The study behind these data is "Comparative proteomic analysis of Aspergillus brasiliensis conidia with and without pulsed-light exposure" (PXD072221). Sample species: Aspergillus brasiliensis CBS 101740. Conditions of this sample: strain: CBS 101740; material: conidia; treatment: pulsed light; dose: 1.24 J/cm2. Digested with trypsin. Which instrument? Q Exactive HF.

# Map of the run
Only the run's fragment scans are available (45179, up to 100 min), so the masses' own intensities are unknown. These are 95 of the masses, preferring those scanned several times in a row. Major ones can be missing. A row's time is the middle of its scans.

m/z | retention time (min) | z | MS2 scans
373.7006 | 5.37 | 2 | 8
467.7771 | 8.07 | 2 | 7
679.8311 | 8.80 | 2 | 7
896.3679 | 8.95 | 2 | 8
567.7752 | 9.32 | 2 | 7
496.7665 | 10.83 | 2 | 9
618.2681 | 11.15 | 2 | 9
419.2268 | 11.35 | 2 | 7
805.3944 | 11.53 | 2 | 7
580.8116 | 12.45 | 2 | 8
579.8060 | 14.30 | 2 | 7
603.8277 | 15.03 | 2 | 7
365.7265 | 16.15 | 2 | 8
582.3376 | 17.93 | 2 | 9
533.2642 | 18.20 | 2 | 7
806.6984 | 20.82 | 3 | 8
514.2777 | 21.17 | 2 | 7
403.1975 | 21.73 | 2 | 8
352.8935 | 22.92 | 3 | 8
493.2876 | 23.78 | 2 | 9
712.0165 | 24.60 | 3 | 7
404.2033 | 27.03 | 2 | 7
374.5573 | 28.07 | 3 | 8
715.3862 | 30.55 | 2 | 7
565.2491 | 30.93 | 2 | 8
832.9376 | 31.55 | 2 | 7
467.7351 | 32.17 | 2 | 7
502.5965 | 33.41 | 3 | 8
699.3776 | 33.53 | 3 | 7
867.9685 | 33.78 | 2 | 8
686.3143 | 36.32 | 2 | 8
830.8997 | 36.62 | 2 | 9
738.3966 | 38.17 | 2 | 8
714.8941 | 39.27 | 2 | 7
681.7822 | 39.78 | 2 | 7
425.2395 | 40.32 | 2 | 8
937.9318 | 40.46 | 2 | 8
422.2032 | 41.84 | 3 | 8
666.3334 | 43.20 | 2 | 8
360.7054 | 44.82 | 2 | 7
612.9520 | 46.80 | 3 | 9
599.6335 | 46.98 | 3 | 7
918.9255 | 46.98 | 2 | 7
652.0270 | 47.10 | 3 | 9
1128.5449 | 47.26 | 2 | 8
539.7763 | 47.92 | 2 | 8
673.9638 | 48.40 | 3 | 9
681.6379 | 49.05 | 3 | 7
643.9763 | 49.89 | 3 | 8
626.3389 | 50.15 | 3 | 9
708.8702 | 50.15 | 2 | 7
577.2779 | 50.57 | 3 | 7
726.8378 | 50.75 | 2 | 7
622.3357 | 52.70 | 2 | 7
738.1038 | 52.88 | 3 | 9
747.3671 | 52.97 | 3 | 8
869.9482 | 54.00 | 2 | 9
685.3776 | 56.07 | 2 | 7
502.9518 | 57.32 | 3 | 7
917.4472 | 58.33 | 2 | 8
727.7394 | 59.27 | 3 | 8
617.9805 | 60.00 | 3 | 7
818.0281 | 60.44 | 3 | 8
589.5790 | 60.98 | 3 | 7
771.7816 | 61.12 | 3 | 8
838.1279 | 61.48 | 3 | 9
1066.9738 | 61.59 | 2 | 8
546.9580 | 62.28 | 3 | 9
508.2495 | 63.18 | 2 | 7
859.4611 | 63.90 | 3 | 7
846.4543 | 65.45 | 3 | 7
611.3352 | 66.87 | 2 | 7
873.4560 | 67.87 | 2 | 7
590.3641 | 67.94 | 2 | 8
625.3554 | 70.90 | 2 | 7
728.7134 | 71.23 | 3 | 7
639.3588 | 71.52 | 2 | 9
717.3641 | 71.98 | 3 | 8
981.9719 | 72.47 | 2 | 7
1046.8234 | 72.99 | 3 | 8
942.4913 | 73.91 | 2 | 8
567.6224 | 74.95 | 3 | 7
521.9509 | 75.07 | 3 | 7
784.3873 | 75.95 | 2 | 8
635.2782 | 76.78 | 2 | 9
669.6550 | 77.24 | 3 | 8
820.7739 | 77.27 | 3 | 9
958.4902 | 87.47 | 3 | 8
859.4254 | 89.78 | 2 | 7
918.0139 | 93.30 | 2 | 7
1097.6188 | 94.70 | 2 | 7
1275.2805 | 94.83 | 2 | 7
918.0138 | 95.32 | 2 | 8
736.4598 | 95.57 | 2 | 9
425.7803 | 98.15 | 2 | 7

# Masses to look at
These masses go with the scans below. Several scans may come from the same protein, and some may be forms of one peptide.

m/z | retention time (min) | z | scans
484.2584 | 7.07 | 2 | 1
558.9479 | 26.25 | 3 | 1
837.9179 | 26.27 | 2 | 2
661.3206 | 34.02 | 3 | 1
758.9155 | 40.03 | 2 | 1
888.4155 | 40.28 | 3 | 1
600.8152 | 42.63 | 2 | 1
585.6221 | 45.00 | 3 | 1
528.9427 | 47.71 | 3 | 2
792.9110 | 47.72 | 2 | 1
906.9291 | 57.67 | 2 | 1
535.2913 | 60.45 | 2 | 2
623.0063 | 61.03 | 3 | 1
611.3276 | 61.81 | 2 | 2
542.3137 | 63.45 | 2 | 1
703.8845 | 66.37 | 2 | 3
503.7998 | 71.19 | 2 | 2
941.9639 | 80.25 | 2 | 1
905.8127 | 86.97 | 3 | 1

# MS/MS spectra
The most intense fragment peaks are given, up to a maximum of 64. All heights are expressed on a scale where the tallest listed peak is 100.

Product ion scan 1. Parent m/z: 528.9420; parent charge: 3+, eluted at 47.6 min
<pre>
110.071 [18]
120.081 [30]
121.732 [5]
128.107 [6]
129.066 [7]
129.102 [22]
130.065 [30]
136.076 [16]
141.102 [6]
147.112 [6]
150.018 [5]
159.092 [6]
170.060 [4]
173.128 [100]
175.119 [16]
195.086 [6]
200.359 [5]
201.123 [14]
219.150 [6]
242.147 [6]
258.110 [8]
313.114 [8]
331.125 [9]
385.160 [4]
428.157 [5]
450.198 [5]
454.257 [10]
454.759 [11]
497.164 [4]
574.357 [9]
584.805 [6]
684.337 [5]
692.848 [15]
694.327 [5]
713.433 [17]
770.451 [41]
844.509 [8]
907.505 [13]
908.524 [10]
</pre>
Sequences that fit:
1. SLDTNFHGPINLTR (confidence 0.90)
Source protein: Hydroxybutyrate dehydrogenase (ASPBRDRAFT_183179, A0A1L9UB43)
Labelled peaks: a2 (173.128), y7 (770.451), immonium F (120.081), immonium H (110.071), y6 (713.433), y1 (175.119), y12++ (692.848), b2 (201.123), y8 (907.505), y8++ isotope (454.759), y8++ (454.257), int DTN (331.125), int DTN-H2O (313.114), int HG (195.086), y10++ (584.805), y12-NH3++ (684.337)

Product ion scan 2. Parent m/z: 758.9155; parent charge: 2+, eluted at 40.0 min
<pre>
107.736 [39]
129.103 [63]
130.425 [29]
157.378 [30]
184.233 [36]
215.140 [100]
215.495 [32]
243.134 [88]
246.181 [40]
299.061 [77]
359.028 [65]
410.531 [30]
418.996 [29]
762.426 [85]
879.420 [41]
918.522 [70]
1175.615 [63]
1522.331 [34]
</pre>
Sequences that fit:
1. ELVEQGVSSQTIVK (confidence 0.90)
Source protein: T-complex protein 1 subunit eta (ASPBRDRAFT_44947, A0A1L9UGA7)
Labelled peaks: a2 (215.140), b2 (243.134), y7 (762.426), y9 (918.522), y1-H2O (129.103), y11 (1175.615), y2 (246.181)

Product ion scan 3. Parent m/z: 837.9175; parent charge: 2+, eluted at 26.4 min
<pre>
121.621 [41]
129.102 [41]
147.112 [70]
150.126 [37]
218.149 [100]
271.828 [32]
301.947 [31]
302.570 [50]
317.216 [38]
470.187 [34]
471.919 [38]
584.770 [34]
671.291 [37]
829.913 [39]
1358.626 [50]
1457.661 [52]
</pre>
Sequences that fit:
1. SAGNEELREEAATVAK (confidence 0.60)
Source protein: Bactericidal permeability-increasing protein (ASPBRDRAFT_136066, A0A1L9U708), if the peptide is right
Labelled peaks: y2 (218.149), y1 (147.112), b13 (1358.626), y1-H2O (129.102), y3 (317.216), b13-NH3++ (671.291), b11-H2O++ (584.770)

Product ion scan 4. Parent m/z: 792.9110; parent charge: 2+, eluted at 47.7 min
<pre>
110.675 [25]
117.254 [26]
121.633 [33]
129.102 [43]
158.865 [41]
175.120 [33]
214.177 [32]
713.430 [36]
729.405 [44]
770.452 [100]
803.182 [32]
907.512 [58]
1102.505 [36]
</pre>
The same neutral mass as scan 1, at another charge and at about the same time. Recurring here: that scan's y1, y6, y7 and y8.
Sequences that fit:
1. SLDTNFHGPINLTR (confidence 0.90)
Source protein: Hydroxybutyrate dehydrogenase (ASPBRDRAFT_183179, A0A1L9UB43)
Labelled peaks: y7 (770.452), y8 (907.512), y6 (713.430), y1 (175.120)

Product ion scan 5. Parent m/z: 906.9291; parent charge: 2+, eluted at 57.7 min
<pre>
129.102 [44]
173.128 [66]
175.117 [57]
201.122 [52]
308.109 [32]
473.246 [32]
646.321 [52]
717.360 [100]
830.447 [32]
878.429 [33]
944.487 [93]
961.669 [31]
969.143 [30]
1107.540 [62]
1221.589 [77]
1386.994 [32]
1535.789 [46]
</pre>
Sequences that fit:
1. SLFDENYNLANTQQR (confidence 0.99)
Source protein: NAD-specific glutamate dehydrogenase (ASPBRDRAFT_51188, A0A1L9UUL6)
Labelled peaks: y6 (717.360), y8 (944.487), y10 (1221.589), a2 (173.128), y9 (1107.540), y1 (175.117), y5 (646.321), b2 (201.122), y7 (830.447)

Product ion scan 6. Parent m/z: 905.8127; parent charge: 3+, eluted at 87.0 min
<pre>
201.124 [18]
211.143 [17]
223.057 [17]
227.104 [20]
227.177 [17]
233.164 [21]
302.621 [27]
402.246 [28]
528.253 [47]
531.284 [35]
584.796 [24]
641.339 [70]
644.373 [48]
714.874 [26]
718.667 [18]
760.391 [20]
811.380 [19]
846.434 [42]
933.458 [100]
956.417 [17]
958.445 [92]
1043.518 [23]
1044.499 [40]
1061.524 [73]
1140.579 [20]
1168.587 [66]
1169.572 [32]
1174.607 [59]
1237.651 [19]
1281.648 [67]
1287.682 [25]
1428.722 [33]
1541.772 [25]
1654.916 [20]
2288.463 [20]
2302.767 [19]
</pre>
Sequences that fit:
1. EVDRDTLEPILFLLQSSDIEVQR (confidence 0.99)
Source protein: Vacuolar protein 8 (ASPBRDRAFT_24913, A0A1L9UZS1)
Labelled peaks: y8 (933.458), b8 (958.445), y9 (1061.524), b11++ (641.339), b11 (1281.648), b10 (1168.587), y10 (1174.607), y5 (644.373), b9++ (528.253), y7 (846.434), y9-NH3 (1044.499), y4 (531.284), b12 (1428.722), y3 (402.246), b12++ (714.874), y11 (1287.682), b10++ (584.796), y9-H2O (1043.518), b14 (1654.916), int EP (227.104), a2 (201.124), int PI (211.143), int IL (227.177)

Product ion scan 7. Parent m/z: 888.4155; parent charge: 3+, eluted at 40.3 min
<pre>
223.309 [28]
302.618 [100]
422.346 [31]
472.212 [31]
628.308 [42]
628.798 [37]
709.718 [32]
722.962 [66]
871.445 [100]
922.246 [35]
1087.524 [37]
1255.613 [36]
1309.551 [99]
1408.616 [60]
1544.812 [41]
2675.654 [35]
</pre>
Sequences that fit:
1. ITTAYREDDDEVPASEPEVVGEGGK (confidence 0.60)
Source protein: Mannose-1-phosphate guanyltransferase (ASPBRDRAFT_173662, A0A1L9UN99), if the peptide is right
Labelled peaks: y9 (871.445), b11 (1309.551), b12 (1408.616), y13++ (628.308), y11 (1087.524), y13 (1255.613)

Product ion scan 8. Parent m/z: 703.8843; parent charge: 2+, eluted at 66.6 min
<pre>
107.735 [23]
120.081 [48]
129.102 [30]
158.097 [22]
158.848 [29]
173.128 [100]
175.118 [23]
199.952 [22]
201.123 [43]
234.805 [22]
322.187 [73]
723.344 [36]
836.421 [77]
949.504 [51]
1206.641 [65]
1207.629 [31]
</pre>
Sequences that fit:
1. TVGSLLLTNADFR (confidence 0.99)
Source protein: Bactericidal permeability-increasing protein (ASPBRDRAFT_136066, A0A1L9U708)
Labelled peaks: a2 (173.128), y7 (836.421), y2 (322.187), y11 (1206.641), y8 (949.504), immonium F (120.081), b2 (201.123), y6 (723.344), y1 (175.118)

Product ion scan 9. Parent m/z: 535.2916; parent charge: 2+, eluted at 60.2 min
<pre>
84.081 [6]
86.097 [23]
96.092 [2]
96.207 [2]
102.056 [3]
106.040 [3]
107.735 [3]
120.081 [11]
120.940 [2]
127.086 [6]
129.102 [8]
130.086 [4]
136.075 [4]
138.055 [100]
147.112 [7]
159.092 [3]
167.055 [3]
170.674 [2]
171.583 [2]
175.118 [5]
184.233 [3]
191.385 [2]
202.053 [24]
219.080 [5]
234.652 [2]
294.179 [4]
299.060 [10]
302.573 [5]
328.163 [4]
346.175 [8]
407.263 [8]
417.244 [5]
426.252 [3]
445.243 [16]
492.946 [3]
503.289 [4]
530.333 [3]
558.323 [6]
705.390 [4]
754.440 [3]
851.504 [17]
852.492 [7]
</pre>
Sequences that fit:
1. AM[Oxidation]PTFVLFK (confidence 0.99)
Source protein: Thioredoxin (ASPBRDRAFT_193834, A0A1L9UTU1)
Labelled peaks: immonium L/I (86.097), y7 (851.504), int PTFV (445.243), immonium F (120.081), y1-H2O (129.102), int PTF (346.175), y3 (407.263), y1 (147.112), int PTFVL (558.323), immonium K-NH3 (84.081), y7-H2O++ (417.244), b2 (219.080), y1-NH3 (130.086), int PTFVLF (705.390), y2 (294.179), int PTF-H2O (328.163), parent-CH4SO++ (503.289), y7++ (426.252), y6 (754.440)

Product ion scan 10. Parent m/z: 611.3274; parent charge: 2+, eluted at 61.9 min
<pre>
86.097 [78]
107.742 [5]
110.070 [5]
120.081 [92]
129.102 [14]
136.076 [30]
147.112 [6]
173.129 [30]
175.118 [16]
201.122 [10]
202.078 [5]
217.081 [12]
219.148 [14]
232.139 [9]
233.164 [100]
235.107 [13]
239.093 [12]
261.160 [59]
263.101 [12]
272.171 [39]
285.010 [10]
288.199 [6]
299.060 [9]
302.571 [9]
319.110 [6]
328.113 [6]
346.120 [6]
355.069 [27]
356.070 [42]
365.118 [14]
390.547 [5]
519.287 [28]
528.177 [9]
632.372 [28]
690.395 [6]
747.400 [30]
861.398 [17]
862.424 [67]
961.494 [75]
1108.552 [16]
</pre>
Sequences that fit:
1. LFVDDLSTVGR (confidence 0.99)
Source protein: Bactericidal permeability-increasing protein (ASPBRDRAFT_136066, A0A1L9U708)
Labelled peaks: a2 (233.164), immonium F (120.081), immonium L/I (86.097), y9 (961.494), y8 (862.424), b2 (261.160), int LS-CO (173.129), y7 (747.400), y6 (632.372), y5 (519.287), y10 (1108.552), y1 (175.118), int LS (201.122), y2 (232.139)

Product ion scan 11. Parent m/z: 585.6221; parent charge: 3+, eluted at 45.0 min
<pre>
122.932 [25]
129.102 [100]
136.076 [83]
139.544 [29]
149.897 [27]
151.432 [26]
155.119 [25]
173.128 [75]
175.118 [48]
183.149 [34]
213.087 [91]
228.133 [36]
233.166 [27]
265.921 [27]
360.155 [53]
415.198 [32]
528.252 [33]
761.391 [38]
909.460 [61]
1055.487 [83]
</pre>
Sequences that fit:
1. LNPDFLPEHEYPQR (confidence 0.90)
Source protein: NAD-specific glutamate dehydrogenase (ASPBRDRAFT_51188, A0A1L9UUL6)
Labelled peaks: y8 (1055.487), immonium Y (136.076), int PDF (360.155), y1 (175.118), b2 (228.133), y8++ (528.252), y6++ (415.198)

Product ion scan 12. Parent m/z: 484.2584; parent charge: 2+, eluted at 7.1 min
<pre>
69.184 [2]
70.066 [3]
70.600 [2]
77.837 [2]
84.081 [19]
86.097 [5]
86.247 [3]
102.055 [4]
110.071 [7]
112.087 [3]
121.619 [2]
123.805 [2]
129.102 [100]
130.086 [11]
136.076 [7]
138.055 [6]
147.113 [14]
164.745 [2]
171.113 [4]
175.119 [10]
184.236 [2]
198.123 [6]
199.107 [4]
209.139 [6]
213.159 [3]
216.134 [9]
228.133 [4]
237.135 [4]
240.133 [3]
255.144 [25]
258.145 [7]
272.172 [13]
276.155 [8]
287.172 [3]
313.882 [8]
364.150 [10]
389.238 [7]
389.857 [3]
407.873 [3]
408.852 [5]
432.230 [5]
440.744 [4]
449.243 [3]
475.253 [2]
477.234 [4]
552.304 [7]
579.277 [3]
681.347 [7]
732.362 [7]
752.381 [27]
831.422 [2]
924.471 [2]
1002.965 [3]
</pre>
Sequences that fit:
1. SKAEYLEK (confidence 0.99)
Source protein: Thioredoxin (ASPBRDRAFT_193834, A0A1L9UTU1)
Labelled peaks: y1-H2O (129.102), y6 (752.381), immonium K-NH3 (84.081), y1 (147.113), y1-NH3 (130.086), int AEY (364.150), b2 (216.134), y2 (276.155), y5 (681.347), y3 (389.238), immonium Y (136.076), y2-H2O (258.145), y4 (552.304), b2-H2O (198.123), immonium L/I (86.097), y7-NH3++ (432.230), y7++ (440.744), int AEYL (477.234), immonium E (102.055), b2-NH3 (199.107), b3 (287.172), b5 (579.277), parent-H2O++ (475.253)

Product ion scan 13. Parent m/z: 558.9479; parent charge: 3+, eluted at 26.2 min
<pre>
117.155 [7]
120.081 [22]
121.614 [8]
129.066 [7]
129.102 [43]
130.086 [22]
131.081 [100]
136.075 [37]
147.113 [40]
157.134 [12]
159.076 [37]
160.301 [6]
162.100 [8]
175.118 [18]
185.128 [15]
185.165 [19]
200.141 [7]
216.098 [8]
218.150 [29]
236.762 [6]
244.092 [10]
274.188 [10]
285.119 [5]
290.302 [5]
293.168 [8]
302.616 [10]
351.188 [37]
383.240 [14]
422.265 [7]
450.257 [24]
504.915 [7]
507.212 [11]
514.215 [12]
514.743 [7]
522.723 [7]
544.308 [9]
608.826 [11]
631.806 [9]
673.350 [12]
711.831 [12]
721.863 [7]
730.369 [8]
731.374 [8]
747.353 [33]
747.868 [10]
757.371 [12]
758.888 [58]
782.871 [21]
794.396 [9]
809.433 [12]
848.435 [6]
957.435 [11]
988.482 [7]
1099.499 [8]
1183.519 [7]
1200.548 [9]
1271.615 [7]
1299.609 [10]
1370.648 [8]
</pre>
Sequences that fit:
1. SAGNEELREEAATVAK (confidence 0.99)
Source protein: Bactericidal permeability-increasing protein (ASPBRDRAFT_136066, A0A1L9U708)
Labelled peaks: a2 (131.081), y14++ (758.888), y1-H2O (129.102), y1 (147.113), b2 (159.076), y2 (218.150), y1-NH3 (130.086), y12++ (673.350), y11++ (608.826), y15++ (794.396), y10++ (544.308), y13++ (730.369), b3 (216.098), y13-NH3++ (721.863), y2-H2O (200.141)

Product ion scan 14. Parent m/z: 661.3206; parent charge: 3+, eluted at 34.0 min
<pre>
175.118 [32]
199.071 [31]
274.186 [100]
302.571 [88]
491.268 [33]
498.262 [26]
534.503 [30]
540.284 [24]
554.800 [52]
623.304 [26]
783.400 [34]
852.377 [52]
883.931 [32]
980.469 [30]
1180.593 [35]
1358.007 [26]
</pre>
Sequences that fit:
1. TNDSGDLVVTKGDQYDVR (confidence 0.90)
Source protein: Imidazole glycerol phosphate synthase hisHF (ASPBRDRAFT_662864, A0A1L9UUI2)
Labelled peaks: y2 (274.186), y7 (852.377), y10 (1180.593), y1 (175.118), y16++ (883.931), b2-NH3 (199.071), y8 (980.469)

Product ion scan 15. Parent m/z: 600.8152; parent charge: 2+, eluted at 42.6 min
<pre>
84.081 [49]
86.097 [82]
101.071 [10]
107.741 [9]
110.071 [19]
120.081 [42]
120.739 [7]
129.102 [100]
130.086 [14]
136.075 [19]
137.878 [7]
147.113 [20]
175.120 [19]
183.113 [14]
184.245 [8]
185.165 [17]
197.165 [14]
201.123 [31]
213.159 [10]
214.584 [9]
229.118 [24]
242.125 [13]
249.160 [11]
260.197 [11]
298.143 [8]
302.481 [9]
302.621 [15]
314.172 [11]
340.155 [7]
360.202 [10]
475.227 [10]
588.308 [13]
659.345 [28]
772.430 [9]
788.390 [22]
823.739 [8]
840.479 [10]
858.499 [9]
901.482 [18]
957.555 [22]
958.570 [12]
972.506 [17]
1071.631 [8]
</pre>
Sequences that fit:
1. EVALEAIDNAR (confidence 0.99)
Source protein: Protein-serine/threonine kinase (ASPBRDRAFT_117509, A0A1L9UXH7)
Labelled peaks: immonium L/I (86.097), a2 (201.123), y6 (659.345), b2 (229.118), y7 (788.390), y1 (175.120), y8 (901.482), y9 (972.506), y5 (588.308), int ALE (314.172), y3 (360.202), y4 (475.227)

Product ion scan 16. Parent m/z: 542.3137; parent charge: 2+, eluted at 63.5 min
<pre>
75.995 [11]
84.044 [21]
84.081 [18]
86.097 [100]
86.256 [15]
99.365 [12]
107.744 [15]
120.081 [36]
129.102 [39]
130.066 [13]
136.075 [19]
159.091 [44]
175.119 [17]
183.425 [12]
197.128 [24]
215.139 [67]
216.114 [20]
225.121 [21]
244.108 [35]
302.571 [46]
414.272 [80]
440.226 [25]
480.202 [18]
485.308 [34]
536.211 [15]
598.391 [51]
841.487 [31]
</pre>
Sequences that fit:
1. ELGWLAPGIK (confidence 0.90)
Source protein: Hydroxybutyrate dehydrogenase (ASPBRDRAFT_183179, A0A1L9UB43)
Labelled peaks: immonium L/I (86.097), y4 (414.272), a2 (215.139), y6 (598.391), immonium W (159.091), y1-H2O (129.102), int GW (244.108), y5 (485.308), y8 (841.487), b2-H2O (225.121), immonium E-H2O (84.044), int GW-CO (216.114), immonium K-NH3 (84.081)

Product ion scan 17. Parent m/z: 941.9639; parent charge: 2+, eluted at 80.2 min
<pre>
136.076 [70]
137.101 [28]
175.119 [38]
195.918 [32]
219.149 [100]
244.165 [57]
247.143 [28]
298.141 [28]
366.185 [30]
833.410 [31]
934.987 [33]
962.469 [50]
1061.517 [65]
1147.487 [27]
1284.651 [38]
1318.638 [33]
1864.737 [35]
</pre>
Sequences that fit:
1. FVSETGSLVEEMLTDPK at M+1 (confidence 0.90)
Source protein: Bactericidal permeability-increasing protein (ASPBRDRAFT_136066, A0A1L9U708)
Labelled peaks: a2 (219.149), y9 (1061.517), y2 (244.165), y8 (962.469), y12 (1318.638), y7 (833.410), b2 (247.143)

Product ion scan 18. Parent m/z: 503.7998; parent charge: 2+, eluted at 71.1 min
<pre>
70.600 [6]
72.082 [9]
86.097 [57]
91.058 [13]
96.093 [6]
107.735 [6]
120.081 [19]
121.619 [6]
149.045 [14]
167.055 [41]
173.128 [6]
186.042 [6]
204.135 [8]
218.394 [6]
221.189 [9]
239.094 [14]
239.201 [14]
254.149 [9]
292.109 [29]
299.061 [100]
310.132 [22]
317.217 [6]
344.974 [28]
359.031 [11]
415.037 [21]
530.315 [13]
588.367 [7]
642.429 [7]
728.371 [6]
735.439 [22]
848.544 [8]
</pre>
Sequences that fit:
1. ASIFGTLLGK (confidence 0.90)
Source protein: PH domain-containing protein (ASPBRDRAFT_204813, A0A1L9UT24)
Labelled peaks: immonium L/I (86.097), y7 (735.439), immonium F (120.081), b3-H2O (254.149), y2 (204.135), y6 (588.367), y3 (317.217)

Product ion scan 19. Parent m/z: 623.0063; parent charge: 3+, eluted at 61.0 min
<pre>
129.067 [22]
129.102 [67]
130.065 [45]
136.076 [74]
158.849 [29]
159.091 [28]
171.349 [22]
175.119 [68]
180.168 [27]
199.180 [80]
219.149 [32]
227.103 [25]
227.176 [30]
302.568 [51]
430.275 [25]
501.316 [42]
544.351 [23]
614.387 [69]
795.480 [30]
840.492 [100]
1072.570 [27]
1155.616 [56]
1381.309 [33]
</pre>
Sequences that fit:
1. LLANGDKWEPEIAAAIR (confidence 0.90)
Source protein: 4Fe-4S ferredoxin-type domain-containing protein (ASPBRDRAFT_155819, A0A1L9UGH1)
Labelled peaks: y8 (840.492), a2 (199.180), y6 (614.387), y1 (175.119), y10 (1155.616), y5 (501.316), b2 (227.176), immonium W (159.091), int EP (227.103), y4 (430.275)

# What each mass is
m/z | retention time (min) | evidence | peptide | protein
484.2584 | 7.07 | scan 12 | SKAEYLEK | Thioredoxin (A0A1L9UTU1)
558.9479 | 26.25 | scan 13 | SAGNEELREEAATVAK | Bactericidal permeability-increasing protein (A0A1L9U708)
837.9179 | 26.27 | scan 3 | SAGNEELREEAATVAK (uncertain) | Bactericidal permeability-increasing protein (A0A1L9U708), if the peptide is right
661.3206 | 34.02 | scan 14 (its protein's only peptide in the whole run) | TNDSGDLVVTKGDQYDVR | Imidazole glycerol phosphate synthase hisHF (A0A1L9UUI2) (rests on one peptide)
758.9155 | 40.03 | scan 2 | ELVEQGVSSQTIVK | T-complex protein 1 subunit eta (A0A1L9UGA7)
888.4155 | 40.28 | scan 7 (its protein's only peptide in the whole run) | ITTAYREDDDEVPASEPEVVGEGGK (uncertain) | Mannose-1-phosphate guanyltransferase (A0A1L9UN99), if the peptide is right (rests on one peptide)
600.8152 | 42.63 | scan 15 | EVALEAIDNAR | Protein-serine/threonine kinase (A0A1L9UXH7)
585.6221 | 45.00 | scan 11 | LNPDFLPEHEYPQR | NAD-specific glutamate dehydrogenase (A0A1L9UUL6)
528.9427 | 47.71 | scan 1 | SLDTNFHGPINLTR | Hydroxybutyrate dehydrogenase (A0A1L9UB43)
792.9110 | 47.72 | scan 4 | SLDTNFHGPINLTR | Hydroxybutyrate dehydrogenase (A0A1L9UB43)
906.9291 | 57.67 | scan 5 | SLFDENYNLANTQQR | NAD-specific glutamate dehydrogenase (A0A1L9UUL6)
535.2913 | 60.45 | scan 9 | AM[Oxidation]PTFVLFK | Thioredoxin (A0A1L9UTU1)
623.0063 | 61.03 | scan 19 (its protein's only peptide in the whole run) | LLANGDKWEPEIAAAIR | 4Fe-4S ferredoxin-type domain-containing protein (A0A1L9UGH1) (rests on one peptide)
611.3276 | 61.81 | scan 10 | LFVDDLSTVGR | Bactericidal permeability-increasing protein (A0A1L9U708)
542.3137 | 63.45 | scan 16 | ELGWLAPGIK | Hydroxybutyrate dehydrogenase (A0A1L9UB43)
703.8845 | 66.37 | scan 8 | TVGSLLLTNADFR | Bactericidal permeability-increasing protein (A0A1L9U708)
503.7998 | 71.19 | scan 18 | ASIFGTLLGK | PH domain-containing protein (A0A1L9UT24)
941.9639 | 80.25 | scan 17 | FVSETGSLVEEMLTDPK at M+1 | Bactericidal permeability-increasing protein (A0A1L9U708)
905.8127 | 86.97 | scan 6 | EVDRDTLEPILFLLQSSDIEVQR | Vacuolar protein 8 (A0A1L9UZS1)

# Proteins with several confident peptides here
- Scans 1, 4 and 16: 2 peptides of Hydroxybutyrate dehydrogenase (ASPBRDRAFT_183179, A0A1L9UB43). These scans cover residues 105-118 and 170-179 of its 299 residues.
- Scans 5 and 11: 2 peptides of NAD-specific glutamate dehydrogenase (ASPBRDRAFT_51188, A0A1L9UUL6). These scans cover residues 558-571 and 615-629 of its 1107 residues.
- Scans 8, 10, 13 and 17: 4 peptides of Bactericidal permeability-increasing protein (ASPBRDRAFT_136066, A0A1L9U708). These scans cover residues 139-162, 203-218 and 346-362 of its 735 residues. Scan 3 may belong here too.
- Scans 9 and 12: 2 peptides of Thioredoxin (ASPBRDRAFT_193834, A0A1L9UTU1). These scans cover residues 10-17 and 75-83 of its 108 residues.